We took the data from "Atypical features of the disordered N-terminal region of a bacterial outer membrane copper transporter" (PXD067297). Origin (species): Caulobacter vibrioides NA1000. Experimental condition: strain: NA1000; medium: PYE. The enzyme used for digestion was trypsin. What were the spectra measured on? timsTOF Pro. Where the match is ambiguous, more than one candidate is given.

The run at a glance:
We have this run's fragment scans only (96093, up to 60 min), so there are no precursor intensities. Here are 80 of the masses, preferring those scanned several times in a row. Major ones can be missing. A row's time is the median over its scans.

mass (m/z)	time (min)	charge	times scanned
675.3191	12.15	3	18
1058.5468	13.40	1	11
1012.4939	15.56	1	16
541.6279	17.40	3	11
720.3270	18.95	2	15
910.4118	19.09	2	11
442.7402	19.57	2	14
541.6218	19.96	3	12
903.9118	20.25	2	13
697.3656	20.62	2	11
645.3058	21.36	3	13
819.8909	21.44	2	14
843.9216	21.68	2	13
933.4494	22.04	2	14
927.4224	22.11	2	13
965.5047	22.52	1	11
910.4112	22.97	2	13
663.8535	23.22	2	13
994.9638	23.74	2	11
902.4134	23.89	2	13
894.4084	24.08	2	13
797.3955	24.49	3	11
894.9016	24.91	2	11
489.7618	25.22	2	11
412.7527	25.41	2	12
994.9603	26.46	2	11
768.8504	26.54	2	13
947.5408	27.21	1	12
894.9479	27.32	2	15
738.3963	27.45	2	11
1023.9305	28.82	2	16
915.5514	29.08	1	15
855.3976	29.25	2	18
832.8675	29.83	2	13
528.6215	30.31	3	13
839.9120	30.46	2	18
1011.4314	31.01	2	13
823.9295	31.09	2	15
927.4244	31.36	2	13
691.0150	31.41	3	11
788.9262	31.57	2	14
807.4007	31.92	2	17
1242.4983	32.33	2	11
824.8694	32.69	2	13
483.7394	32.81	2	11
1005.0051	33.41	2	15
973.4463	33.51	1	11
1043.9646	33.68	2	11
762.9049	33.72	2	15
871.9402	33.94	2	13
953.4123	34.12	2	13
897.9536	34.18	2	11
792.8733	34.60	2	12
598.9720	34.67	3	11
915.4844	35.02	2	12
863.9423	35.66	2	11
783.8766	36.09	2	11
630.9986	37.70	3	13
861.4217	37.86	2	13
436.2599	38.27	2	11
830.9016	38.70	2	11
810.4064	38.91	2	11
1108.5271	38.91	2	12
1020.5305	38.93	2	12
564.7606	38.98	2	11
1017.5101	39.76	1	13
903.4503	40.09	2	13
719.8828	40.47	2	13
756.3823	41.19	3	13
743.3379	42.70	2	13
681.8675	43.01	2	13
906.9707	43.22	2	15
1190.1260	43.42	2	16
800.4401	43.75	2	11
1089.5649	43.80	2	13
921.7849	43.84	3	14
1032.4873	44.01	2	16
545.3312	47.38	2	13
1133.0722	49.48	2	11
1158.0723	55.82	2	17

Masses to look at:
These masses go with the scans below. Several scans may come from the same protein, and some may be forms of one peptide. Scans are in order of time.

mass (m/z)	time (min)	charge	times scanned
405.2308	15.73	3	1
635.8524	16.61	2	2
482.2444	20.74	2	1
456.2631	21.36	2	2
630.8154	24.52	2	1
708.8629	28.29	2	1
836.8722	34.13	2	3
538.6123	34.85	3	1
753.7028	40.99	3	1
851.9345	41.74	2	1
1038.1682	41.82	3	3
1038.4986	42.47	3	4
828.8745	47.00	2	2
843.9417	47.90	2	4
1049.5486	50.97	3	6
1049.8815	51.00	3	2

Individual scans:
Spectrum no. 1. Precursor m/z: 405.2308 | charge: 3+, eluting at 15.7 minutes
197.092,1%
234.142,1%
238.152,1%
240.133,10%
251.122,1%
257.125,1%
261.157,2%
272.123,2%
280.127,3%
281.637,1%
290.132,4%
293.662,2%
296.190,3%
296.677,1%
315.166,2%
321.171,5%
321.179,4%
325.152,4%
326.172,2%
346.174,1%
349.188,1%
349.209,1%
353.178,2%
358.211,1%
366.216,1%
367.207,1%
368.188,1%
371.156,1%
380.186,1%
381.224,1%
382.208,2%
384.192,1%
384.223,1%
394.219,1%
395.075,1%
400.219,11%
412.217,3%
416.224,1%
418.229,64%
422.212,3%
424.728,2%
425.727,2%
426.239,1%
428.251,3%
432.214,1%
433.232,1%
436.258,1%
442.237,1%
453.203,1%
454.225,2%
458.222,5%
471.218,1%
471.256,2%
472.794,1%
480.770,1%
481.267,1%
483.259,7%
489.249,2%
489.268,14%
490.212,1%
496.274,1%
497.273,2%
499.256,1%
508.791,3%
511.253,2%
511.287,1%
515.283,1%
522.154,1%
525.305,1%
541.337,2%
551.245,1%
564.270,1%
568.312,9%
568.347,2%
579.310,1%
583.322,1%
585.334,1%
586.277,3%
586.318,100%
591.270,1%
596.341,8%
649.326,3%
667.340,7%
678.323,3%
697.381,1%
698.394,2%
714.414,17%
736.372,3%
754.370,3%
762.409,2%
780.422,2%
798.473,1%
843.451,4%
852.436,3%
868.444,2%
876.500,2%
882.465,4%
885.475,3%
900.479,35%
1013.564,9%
Best candidate: SLIGEKPAPSSK
Confidence in the match: confident, 99%
Source protein: Thioredoxin (CCNA_00109, A0A0H3C5Z7)
Peak assignments:
- y2, 234.142
- int(PSS), 272.123
- y6^2, 293.662
- int(GEK), 315.166
- y3, 321.179
- int(PAPS), 353.178
- y4-H2O, 400.219
- int(GEKP), 412.217
- y4, 418.229
- int(IGEK), 428.251
- y9-NH3^2, 442.237
- y5-H2O, 471.256
- y5, 489.268
- y6-H2O, 568.312
- y6, 586.318
- y7-NH3, 697.381
- y7, 714.414
- y8, 843.451
- y9-H2O, 882.465
- y9, 900.479
- y10, 1013.564

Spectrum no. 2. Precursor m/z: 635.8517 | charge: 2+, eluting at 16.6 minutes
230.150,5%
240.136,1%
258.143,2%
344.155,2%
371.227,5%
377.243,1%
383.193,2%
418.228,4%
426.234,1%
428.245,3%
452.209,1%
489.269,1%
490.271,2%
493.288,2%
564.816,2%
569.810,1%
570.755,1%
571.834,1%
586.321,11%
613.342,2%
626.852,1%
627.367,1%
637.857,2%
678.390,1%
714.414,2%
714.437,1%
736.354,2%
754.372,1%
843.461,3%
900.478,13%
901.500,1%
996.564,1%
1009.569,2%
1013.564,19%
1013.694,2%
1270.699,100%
Compared with scan 1, this peptide measures about 57.02 Da heavier. The peaks in common include scan 1's y4, y5, y6, y7, y8, y9 and y10.
Best candidate: [Carbamidomethyl]-SLIGEKPAPSSK
Confidence in the match: leaning, 70%
Source protein: Thioredoxin (CCNA_00109, A0A0H3C5Z7), if the peptide is right
Peak assignments:
- a2, 230.150
- b2-H2O, 240.136
- b2, 258.143
- b3, 371.227
- y4, 418.228
- int(EKPA), 426.234
- b4, 428.245
- y5, 489.269
- y6, 586.321
- parent-H2O^2, 626.852
- y7, 714.414
- y8, 843.461
- y9, 900.478
- y10, 1013.564
- parent, 1270.699

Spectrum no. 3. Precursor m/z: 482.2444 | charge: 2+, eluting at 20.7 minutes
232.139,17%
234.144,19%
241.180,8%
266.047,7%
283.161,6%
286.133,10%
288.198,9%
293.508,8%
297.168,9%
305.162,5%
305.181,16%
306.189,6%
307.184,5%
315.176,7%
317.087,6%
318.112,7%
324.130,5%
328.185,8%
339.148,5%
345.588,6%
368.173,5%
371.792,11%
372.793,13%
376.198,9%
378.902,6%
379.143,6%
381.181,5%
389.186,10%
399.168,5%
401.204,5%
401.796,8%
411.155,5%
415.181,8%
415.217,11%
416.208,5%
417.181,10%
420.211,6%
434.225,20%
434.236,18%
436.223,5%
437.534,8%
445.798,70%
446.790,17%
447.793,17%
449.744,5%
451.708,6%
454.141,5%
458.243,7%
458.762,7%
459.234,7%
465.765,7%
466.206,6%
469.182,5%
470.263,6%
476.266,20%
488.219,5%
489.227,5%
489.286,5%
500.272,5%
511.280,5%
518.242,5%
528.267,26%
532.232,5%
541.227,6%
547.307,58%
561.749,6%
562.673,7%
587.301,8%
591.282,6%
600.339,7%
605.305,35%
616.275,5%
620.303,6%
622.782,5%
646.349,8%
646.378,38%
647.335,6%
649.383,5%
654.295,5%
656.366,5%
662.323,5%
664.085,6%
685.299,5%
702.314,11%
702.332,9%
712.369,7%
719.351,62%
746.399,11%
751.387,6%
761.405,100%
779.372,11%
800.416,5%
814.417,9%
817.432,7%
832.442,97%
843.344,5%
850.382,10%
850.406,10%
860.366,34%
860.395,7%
Best candidate: MADVIEASK
Confidence in the match: confident, 99%
Source protein: Thioredoxin (CCNA_00109, A0A0H3C5Z7)
Peak assignments:
- y2, 234.144
- y3, 305.181
- y6-NH3^2, 315.176
- b3, 318.112
- int(DVI), 328.185
- a4, 389.186
- b4-H2O, 399.168
- int(IEAS), 401.204
- b4, 417.181
- y4, 434.225
- y5, 547.307
- y6, 646.378
- y7, 761.405
- y8, 832.442

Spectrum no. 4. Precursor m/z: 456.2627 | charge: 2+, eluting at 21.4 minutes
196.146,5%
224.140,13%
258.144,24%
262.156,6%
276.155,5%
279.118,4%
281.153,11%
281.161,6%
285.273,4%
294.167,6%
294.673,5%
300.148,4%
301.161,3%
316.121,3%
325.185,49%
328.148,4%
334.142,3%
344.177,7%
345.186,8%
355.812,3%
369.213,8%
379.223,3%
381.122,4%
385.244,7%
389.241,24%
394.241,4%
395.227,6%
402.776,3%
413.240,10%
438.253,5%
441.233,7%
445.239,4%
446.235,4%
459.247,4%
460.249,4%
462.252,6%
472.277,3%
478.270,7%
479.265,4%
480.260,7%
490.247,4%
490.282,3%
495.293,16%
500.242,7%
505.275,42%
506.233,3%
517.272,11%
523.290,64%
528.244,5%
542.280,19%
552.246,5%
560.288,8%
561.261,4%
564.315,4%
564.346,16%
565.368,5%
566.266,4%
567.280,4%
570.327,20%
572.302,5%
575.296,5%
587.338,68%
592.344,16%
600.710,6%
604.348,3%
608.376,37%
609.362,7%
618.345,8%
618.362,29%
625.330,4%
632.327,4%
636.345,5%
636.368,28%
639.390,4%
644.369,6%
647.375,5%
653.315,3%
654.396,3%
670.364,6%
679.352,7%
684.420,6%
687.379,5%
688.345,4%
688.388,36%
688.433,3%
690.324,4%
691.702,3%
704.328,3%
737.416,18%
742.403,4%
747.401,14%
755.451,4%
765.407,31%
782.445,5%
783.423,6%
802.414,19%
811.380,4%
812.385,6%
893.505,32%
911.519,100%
Best candidate: unidentified

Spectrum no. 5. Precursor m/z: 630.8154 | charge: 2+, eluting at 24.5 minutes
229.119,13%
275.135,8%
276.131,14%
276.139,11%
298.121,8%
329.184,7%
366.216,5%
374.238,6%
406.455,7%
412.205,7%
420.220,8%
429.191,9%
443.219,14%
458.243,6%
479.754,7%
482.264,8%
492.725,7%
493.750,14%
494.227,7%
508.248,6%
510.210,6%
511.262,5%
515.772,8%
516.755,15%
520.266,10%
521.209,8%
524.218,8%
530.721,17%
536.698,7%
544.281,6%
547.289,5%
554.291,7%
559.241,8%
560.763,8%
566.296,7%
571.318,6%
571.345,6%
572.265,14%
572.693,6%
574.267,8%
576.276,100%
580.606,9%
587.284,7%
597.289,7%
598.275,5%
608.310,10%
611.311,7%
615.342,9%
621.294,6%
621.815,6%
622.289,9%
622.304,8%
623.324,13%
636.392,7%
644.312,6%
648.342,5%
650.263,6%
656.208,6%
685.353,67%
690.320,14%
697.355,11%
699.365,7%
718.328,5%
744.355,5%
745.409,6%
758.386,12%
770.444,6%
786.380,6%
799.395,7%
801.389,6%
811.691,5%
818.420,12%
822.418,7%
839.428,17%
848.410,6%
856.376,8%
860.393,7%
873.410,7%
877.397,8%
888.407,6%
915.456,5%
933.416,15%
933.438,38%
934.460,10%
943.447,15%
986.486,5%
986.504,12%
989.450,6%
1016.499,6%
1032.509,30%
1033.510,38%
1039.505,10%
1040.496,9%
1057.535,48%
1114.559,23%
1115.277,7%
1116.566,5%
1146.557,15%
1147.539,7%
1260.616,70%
Best candidate: IDVDKNPGFAGQ
Confidence in the match: confident, 99%
Source protein: Thioredoxin (CCNA_00109, A0A0H3C5Z7)
Peak assignments:
- b2, 229.119
- y3, 275.135
- b8^2, 420.220
- b4, 443.219
- b9^2, 493.750
- y10-NH3^2, 508.248
- y10^2, 516.755
- b10-H2O^2, 520.266
- b5-NH3, 554.291
- y6-NH3, 559.241
- b5, 571.318
- y11^2, 574.267
- y6, 576.276
- parent-H2O^2, 621.815
- parent-NH3^2, 622.304
- b6, 685.353
- y7, 690.320
- y8-NH3, 801.389
- y8, 818.420
- b8, 839.428
- y9, 933.438
- b9, 986.486
- y10, 1032.509
- y10+i, 1033.510
- b10-H2O, 1039.505
- b10-NH3, 1040.496
- b10, 1057.535
- b11, 1114.559
- y11, 1147.539
- parent, 1260.616

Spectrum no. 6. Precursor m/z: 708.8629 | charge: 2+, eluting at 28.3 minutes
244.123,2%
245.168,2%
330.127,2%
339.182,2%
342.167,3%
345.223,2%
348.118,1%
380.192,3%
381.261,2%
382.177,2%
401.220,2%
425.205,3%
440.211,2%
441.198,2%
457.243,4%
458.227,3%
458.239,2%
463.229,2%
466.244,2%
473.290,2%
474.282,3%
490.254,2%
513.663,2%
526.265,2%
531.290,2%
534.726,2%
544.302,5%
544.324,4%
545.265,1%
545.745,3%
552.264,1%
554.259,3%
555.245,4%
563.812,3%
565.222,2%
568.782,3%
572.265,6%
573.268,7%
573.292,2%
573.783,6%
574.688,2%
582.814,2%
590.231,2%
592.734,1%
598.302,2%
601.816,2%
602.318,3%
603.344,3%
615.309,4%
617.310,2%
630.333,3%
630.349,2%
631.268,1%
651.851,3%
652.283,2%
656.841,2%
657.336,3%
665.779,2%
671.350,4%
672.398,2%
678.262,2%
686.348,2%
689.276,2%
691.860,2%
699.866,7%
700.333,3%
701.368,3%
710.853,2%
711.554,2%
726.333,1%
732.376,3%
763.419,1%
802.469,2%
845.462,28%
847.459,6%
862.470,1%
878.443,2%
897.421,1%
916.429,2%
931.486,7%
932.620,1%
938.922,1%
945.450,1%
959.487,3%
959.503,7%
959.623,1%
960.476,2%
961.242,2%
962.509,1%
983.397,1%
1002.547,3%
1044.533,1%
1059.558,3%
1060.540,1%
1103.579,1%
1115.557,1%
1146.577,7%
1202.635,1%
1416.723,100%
Best candidate: DVDKNPGFAGQLR
Confidence in the match: confident, 99%
Source protein: Thioredoxin (CCNA_00109, A0A0H3C5Z7)
Peak assignments:
- b3, 330.127
- b4-H2O, 440.211
- b4-NH3, 441.198
- int(VDKN), 457.243
- b4, 458.227
- y4, 473.290
- y10^2, 544.302
- y5, 544.324
- b5-H2O, 554.259
- b5-NH3, 555.245
- b5, 572.265
- y11^2, 601.816
- y11^2+i, 602.318
- b6-NH3, 652.283
- parent-H2O^2, 699.866
- b7, 726.333
- y8, 845.462
- y9, 959.503
- y11, 1202.635
- parent, 1416.723

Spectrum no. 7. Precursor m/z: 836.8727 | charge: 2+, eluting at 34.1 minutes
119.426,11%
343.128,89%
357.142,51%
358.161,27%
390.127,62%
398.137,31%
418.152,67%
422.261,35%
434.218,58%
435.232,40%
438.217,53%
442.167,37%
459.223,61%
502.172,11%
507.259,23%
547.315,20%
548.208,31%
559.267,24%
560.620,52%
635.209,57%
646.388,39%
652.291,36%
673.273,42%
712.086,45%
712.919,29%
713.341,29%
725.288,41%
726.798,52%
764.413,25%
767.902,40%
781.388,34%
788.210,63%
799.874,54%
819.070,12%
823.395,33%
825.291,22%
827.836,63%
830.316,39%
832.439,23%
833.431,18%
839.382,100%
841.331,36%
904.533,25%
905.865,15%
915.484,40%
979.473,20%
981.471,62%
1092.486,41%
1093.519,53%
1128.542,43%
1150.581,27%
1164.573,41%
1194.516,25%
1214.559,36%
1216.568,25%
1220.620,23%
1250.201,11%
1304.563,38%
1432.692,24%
Relative to scan 3, the neutral mass is about 709.26 Da heavier. Shared peaks include scan 3's y4, y5, y6 and y8.
Best candidate: DGTDASFM[Oxidation]ADVIEASK
Confidence in the match: fairly confident, 90%
Source protein: Thioredoxin (CCNA_00109, A0A0H3C5Z7)
Peak assignments:
- y4, 434.218
- y5, 547.315
- y6, 646.388
- y8, 832.439
- y9, 979.473
- y12-CH4SO, 1220.620
- b13-CH4SO, 1304.563

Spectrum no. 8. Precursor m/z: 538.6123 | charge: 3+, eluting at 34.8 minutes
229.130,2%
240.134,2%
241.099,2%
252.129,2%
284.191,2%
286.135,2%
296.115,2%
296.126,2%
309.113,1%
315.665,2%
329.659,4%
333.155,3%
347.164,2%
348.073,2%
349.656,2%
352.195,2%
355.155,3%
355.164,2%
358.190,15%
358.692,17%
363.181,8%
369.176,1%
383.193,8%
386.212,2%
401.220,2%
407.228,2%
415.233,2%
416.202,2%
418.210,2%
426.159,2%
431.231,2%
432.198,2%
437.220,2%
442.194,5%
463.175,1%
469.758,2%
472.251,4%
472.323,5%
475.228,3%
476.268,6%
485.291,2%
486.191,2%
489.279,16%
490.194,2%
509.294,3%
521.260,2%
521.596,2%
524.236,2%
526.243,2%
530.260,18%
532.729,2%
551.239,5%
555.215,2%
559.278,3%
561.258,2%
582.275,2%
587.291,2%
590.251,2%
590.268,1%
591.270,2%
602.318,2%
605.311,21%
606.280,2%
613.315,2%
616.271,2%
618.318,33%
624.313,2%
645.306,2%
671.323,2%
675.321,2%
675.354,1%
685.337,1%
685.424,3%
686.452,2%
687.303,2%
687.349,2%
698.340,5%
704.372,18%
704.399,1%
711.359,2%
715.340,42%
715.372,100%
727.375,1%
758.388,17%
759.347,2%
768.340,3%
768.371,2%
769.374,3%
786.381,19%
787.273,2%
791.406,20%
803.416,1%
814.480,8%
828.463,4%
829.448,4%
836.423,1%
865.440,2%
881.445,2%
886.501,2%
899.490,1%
Best candidate: PVDAFQGALPESQVR
Confidence in the match: confident, 99%
Source protein: Thioredoxin (CCNA_00109, A0A0H3C5Z7)
Peak assignments:
- int(FQG), 333.155
- y6^2, 358.190
- b4, 383.193
- int(PESQ), 442.194
- y9-H2O^2, 469.758
- y4-NH3, 472.251
- y4, 489.279
- b5, 530.260
- y5, 618.318
- a7, 687.349
- y6-NH3, 698.340
- b7, 715.340
- y6, 715.372
- a8, 758.388
- b8-H2O, 768.371
- b8, 786.381
- y7, 828.463
- b9-H2O, 881.445
- y8, 899.490

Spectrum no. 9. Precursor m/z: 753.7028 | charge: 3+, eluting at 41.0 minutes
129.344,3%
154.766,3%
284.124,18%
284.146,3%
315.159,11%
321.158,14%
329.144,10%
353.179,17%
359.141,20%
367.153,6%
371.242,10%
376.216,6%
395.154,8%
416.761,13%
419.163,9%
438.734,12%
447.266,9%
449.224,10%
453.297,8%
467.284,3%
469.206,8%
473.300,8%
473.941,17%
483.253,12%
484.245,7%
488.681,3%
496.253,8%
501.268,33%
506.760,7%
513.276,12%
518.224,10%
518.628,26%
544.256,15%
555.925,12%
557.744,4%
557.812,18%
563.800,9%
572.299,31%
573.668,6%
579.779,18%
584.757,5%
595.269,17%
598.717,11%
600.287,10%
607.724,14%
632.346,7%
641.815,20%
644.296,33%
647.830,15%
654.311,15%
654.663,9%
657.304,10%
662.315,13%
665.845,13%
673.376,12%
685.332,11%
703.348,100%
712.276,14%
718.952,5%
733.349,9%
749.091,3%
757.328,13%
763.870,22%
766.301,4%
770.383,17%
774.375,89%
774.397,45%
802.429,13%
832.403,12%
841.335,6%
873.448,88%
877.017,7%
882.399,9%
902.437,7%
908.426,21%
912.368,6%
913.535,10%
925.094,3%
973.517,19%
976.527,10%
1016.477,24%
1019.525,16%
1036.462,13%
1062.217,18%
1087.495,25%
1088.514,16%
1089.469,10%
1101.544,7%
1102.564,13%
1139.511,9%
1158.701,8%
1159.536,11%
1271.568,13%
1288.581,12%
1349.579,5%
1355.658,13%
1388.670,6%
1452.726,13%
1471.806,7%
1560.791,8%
Best candidate: VYLANGDPEGAAEVVAMAPADAK
Confidence in the match: confident, 99%
Source protein: Thioredoxin (CCNA_00109, A0A0H3C5Z7)
Peak assignments:
- int(PEG), 284.124
- y3-H2O, 315.159
- int(EGAA), 329.144
- b3, 376.216
- b4, 447.266
- y5-H2O, 483.253
- y5-NH3, 484.245
- y5, 501.268
- y6, 572.299
- y14-H2O^2, 641.815
- y7-H2O, 685.332
- y7, 703.348
- b7, 733.349
- y16^2, 763.870
- y8, 774.375
- y9, 873.448
- b10, 1016.477
- b11, 1087.495
- y11, 1101.544

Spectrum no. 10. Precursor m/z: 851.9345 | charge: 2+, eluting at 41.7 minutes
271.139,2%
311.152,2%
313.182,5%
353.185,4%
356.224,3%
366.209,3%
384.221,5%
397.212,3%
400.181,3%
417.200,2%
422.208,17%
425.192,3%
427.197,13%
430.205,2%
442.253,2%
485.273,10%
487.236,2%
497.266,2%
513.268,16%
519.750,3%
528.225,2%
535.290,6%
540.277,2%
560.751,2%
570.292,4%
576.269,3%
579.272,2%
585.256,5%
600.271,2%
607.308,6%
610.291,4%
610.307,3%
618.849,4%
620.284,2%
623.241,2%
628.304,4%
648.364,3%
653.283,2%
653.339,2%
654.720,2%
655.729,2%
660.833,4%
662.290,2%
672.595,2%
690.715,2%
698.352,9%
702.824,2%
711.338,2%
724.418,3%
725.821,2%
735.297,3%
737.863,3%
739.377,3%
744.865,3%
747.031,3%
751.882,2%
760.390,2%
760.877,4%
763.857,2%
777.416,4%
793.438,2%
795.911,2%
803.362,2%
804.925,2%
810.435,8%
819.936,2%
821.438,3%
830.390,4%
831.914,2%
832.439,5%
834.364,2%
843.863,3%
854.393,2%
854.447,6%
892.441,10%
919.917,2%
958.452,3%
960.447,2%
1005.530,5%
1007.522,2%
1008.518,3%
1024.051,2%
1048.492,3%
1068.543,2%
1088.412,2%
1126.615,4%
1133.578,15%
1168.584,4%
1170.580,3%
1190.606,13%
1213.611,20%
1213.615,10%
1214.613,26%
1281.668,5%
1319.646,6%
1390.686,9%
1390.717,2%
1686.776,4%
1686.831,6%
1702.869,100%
Best candidate: LAGAAEGGALDEIIAM[Oxidation]GK
Confidence in the match: confident, 99%
Source protein: Thioredoxin (CCNA_00109, A0A0H3C5Z7)
Peak assignments:
- int(AGAA), 271.139
- b4, 313.182
- b5-H2O, 366.209
- b5, 384.221
- y4, 422.208
- a6, 485.273
- b6, 513.268
- y5, 535.290
- b7, 570.292
- y6, 648.364
- b9, 698.352
- y7-NH3, 760.390
- y7, 777.416
- parent-CH4SO^2, 819.936
- y8, 892.441
- y9, 1005.530
- y12-CH4SO, 1126.615
- y11, 1133.578
- b13, 1168.584
- y12, 1190.606
- b14, 1281.668
- y13, 1319.646
- y14, 1390.686
- parent, 1702.869

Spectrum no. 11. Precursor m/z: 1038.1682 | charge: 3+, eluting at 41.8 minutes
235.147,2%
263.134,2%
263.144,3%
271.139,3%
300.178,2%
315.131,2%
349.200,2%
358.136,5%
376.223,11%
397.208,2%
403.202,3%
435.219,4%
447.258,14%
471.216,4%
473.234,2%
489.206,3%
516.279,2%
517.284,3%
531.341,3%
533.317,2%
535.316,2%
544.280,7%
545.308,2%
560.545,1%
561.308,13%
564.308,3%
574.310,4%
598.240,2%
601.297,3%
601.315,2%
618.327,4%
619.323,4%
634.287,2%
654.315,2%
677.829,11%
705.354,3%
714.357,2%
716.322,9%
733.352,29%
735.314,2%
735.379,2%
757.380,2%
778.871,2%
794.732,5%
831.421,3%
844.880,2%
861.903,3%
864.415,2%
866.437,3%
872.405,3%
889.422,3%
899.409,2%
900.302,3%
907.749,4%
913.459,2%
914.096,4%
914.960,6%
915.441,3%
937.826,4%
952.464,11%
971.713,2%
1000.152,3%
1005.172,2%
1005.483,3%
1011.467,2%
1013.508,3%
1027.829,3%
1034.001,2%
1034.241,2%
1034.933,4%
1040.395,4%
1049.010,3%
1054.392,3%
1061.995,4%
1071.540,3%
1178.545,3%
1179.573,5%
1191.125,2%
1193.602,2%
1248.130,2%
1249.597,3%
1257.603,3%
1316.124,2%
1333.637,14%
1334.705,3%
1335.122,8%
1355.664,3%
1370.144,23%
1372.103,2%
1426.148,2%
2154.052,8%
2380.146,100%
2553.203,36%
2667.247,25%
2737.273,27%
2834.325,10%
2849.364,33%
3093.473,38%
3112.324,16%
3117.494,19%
Relative to scan 9, the neutral mass is about 853.40 Da heavier. Shared peaks include scan 9's b3, b4 and b7.
Best candidate: VYLANGDPEGAAEVVAMAPADAKDPDLDAAR
Confidence in the match: confident, 99%
Source protein: Thioredoxin (CCNA_00109, A0A0H3C5Z7)
Peak assignments:
- a2, 235.147
- b2, 263.144
- int(ANGD), 358.136
- b3, 376.223
- b4, 447.258
- b5-NH3, 544.280
- y5, 545.308
- b5, 561.308
- b6-NH3, 601.297
- b6, 618.327
- y13^2, 677.829
- a7, 705.354
- b7-NH3, 716.322
- b7, 733.352
- y7, 757.380
- y15^2, 778.871
- y8, 872.405
- y18^2, 913.459
- y20^2, 1013.508
- y21^2, 1049.010
- y10, 1071.540
- b24^2, 1178.545
- y12, 1257.603
- y27^2, 1333.637
- y22, 2154.052
- y24, 2380.146
- y28, 2737.273
- b29-H2O, 2849.364

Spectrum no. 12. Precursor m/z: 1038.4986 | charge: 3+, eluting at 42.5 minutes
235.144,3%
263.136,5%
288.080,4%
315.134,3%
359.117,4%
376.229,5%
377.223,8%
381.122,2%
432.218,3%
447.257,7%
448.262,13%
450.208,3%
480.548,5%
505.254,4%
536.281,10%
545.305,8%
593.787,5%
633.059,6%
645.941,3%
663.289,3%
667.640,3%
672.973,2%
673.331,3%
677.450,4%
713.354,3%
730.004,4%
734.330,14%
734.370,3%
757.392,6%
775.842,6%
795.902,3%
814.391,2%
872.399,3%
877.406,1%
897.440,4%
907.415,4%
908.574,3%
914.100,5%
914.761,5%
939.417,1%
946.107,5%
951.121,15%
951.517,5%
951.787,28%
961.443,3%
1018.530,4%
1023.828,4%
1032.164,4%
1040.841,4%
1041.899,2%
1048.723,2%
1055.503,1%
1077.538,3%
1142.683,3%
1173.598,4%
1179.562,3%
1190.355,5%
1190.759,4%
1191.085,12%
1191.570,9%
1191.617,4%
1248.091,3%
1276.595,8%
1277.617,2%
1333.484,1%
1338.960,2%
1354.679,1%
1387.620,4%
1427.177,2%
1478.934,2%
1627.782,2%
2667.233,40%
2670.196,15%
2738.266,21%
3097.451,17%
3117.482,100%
Relative to scan 11, the neutral mass is about 0.99 Da heavier. Shared peaks include scan 11's b2, b3, b4, y5, y7 and y8. Shifted by that mass: scan 11's b7 to 734.330, y28 to 2738.266.
Best candidate: VYLAN[Deamidated]GDPEGAAEVVAMAPADAKDPDLDAAR
Confidence in the match: confident, 98%
Source protein: Thioredoxin (CCNA_00109, A0A0H3C5Z7)
Peak assignments:
- a2, 235.144
- b2, 263.136
- b3, 376.229
- y4, 432.218
- b4, 447.257
- y10^2, 536.281
- y5, 545.305
- y11^2, 593.787
- y14^2, 713.354
- b7, 734.330
- y7, 757.392
- y16^2, 814.391
- y8, 872.399
- y29^3, 951.121
- y22^2, 1077.538
- y25^2, 1248.091
- y26^2, 1276.595
- y13, 1354.679
- b14, 1387.620
- y16, 1627.782
- y27, 2667.233
- y28, 2738.266

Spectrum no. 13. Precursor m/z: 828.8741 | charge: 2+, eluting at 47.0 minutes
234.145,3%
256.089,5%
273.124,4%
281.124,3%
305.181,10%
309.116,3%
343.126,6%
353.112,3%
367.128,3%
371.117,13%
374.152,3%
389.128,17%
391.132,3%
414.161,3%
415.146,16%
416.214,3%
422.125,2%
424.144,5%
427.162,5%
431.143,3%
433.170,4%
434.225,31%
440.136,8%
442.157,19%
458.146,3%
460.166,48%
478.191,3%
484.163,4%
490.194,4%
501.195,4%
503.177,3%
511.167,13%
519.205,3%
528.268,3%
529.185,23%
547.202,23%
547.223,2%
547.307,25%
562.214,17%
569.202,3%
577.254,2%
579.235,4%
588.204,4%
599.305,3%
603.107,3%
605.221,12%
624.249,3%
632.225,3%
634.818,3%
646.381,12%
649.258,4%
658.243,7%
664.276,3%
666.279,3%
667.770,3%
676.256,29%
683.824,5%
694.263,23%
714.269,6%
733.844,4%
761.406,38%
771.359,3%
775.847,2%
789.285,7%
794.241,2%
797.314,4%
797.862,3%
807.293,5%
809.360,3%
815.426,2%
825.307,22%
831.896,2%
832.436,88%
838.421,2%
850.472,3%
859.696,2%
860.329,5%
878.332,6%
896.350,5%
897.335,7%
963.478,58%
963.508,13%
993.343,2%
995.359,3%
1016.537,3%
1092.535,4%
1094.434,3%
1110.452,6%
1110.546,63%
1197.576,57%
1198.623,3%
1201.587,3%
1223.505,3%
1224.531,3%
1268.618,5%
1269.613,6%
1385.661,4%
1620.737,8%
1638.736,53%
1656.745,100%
Relative to scan 7, the neutral mass is about 16.00 Da lighter. Shared peaks include that scan's y4, y5, y6 and y8. Moved by the same mass: that scan's y9 to 963.478.
Best candidate: DGTDASFMADVIEASK
Confidence in the match: confident, 99%
Source protein: Thioredoxin (CCNA_00109, A0A0H3C5Z7)
Peak assignments:
- y2, 234.145
- b3-H2O, 256.089
- y3, 305.181
- b4-H2O, 371.117
- b4, 389.128
- y4-H2O, 416.214
- y4, 434.225
- b5-H2O, 442.157
- b5, 460.166
- a6, 519.205
- b6-H2O, 529.185
- b6, 547.202
- y5, 547.307
- y11^2, 599.305
- y12^2, 634.818
- y6, 646.381
- b7-H2O, 676.256
- y13-NH3^2, 683.824
- b7, 694.263
- y14-H2O^2, 733.844
- y7, 761.406
- y15^2, 771.359
- a8, 797.314
- b8-H2O, 807.293
- y8-NH3, 815.426
- b8, 825.307
- y8, 832.436
- b9-H2O, 878.332
- b9, 896.350
- y9, 963.478
- b10-H2O, 993.343
- y10-H2O, 1092.535
- b11, 1110.452
- y10, 1110.546
- y11, 1197.576
- b12, 1223.505
- y12, 1268.618
- y12+i, 1269.613
- parent, 1656.745

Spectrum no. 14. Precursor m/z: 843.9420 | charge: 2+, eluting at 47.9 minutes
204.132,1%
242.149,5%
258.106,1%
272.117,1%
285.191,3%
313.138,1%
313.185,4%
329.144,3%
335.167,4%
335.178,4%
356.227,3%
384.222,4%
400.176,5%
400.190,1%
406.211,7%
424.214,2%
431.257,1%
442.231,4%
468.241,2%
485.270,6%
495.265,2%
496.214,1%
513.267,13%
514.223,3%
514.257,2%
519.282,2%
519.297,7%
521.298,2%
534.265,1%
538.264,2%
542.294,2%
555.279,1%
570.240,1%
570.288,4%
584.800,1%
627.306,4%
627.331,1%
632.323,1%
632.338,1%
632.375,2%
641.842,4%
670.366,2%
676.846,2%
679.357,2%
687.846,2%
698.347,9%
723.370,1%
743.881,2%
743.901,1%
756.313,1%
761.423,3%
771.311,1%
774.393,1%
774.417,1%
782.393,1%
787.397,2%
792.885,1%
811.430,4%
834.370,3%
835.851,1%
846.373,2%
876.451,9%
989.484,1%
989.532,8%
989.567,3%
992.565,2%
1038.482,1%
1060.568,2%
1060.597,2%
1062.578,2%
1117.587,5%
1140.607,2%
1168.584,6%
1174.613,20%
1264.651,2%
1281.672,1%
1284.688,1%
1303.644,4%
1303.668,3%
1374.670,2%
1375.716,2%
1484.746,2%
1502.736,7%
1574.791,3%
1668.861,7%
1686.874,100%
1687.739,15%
Against scan 10, this peptide measures about 15.98 Da lighter. Shared peaks include that scan's b4, b5, b6, b7, b9, b13 and b14. Shifted by that mass: that scan's y5 to 519.297, y6 to 632.375, y7 to 761.423, y8 to 876.451, y9 to 989.532.
Best candidate: LAGAAEGGALDEIIAMGK
Confidence in the match: confident, 99%
Source protein: Thioredoxin (CCNA_00109, A0A0H3C5Z7)
Peak assignments:
- y2, 204.132
- b3, 242.149
- int(AEG), 258.106
- a4, 285.191
- b4, 313.185
- int(GAAE), 329.144
- y3, 335.178
- a5, 356.227
- b5, 384.222
- y4, 406.211
- a6, 485.270
- y9^2, 495.265
- b6, 513.267
- y5, 519.297
- a7, 542.294
- b7, 570.288
- b8, 627.306
- y6, 632.375
- y14^2, 687.846
- b9, 698.347
- y15^2, 723.370
- y7, 761.423
- y17^2, 787.397
- b10, 811.430
- y8, 876.451
- y9, 989.532
- y10, 1060.568
- y11, 1117.587
- b13, 1168.584
- y12, 1174.613
- b14, 1281.672
- y13, 1303.644
- y14, 1374.670
- y16-H2O, 1484.746
- y16, 1502.736
- parent, 1686.874

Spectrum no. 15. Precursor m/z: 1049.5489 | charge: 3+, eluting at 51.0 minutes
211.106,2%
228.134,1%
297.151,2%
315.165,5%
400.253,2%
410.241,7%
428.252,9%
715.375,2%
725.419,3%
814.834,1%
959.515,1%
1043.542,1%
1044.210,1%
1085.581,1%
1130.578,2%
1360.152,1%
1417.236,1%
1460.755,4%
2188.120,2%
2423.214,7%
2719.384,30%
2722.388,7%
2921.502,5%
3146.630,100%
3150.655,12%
Best candidate: VQSIPTVYAFVDGRPVDAFQGALPESQVR
Confidence in the match: tentative, 60%
Source protein: Thioredoxin (CCNA_00109, A0A0H3C5Z7), if the peptide is right
Peak assignments:
- b2-NH3, 211.106
- b2, 228.134
- b3-H2O, 297.151
- b3, 315.165
- a4, 400.253
- b4-H2O, 410.241
- b4, 428.252
- y6, 715.375
- b7, 725.419
- b9, 959.515
- parent-H2O^3, 1043.542
- y20, 2188.120
- y25, 2719.384
- parent, 3146.630

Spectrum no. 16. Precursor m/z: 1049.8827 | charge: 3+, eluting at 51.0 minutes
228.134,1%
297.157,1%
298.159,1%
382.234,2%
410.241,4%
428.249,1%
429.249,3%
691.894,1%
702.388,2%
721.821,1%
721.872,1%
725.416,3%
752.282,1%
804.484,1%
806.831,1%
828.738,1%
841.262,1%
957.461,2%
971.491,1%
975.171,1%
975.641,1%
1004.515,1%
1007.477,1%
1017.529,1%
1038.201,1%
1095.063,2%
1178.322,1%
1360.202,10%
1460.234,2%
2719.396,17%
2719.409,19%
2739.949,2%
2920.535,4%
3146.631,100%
Best candidate: VQSIPTVYAFVDGRPVDAFQGALPESQVR with an M+1 precursor
Confidence in the match: tentative, 60%
Source protein: Thioredoxin (CCNA_00109, A0A0H3C5Z7), if the peptide is right
Peak assignments:
- b2, 228.134
- b3-H2O, 297.157
- b4-H2O, 410.241
- b4, 428.249
- b7, 725.416
- y18^2, 971.491
- y25^2, 1360.202
- y25, 2719.396
- parent, 3146.631

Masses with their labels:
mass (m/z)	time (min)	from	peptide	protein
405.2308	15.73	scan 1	SLIGEKPAPSSK	Thioredoxin (A0A0H3C5Z7)
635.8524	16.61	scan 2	[Carbamidomethyl]-SLIGEKPAPSSK (uncertain)	Thioredoxin (A0A0H3C5Z7), if the peptide is right
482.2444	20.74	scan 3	MADVIEASK	Thioredoxin (A0A0H3C5Z7)
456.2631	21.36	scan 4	not assigned	-
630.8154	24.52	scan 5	IDVDKNPGFAGQ	Thioredoxin (A0A0H3C5Z7)
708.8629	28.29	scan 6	DVDKNPGFAGQLR	Thioredoxin (A0A0H3C5Z7)
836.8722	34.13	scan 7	DGTDASFM[Oxidation]ADVIEASK	Thioredoxin (A0A0H3C5Z7)
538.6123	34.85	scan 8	PVDAFQGALPESQVR	Thioredoxin (A0A0H3C5Z7)
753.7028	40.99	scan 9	VYLANGDPEGAAEVVAMAPADAK	Thioredoxin (A0A0H3C5Z7)
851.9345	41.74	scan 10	LAGAAEGGALDEIIAM[Oxidation]GK	Thioredoxin (A0A0H3C5Z7)
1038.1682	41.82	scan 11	VYLANGDPEGAAEVVAMAPADAKDPDLDAAR	Thioredoxin (A0A0H3C5Z7)
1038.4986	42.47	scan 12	VYLAN[Deamidated]GDPEGAAEVVAMAPADAKDPDLDAAR	Thioredoxin (A0A0H3C5Z7)
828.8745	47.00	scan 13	DGTDASFMADVIEASK	Thioredoxin (A0A0H3C5Z7)
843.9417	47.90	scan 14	LAGAAEGGALDEIIAMGK	Thioredoxin (A0A0H3C5Z7)
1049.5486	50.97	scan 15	VQSIPTVYAFVDGRPVDAFQGALPESQVR (uncertain)	Thioredoxin (A0A0H3C5Z7), if the peptide is right
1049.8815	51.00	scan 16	VQSIPTVYAFVDGRPVDAFQGALPESQVR with an M+1 precursor (uncertain)	Thioredoxin (A0A0H3C5Z7), if the peptide is right

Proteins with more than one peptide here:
- Scans 1, 3, 5, 6, 7, 8, 9, 10, 11, 12, 13 and 14: 9 peptides of Thioredoxin (CCNA_00109, A0A0H3C5Z7). These scans cover residues 2-13, 19-34, 73-86, 101-115, 121-138 and 173-203 of its 299 residues. Scans 2, 15 and 16 may belong here too.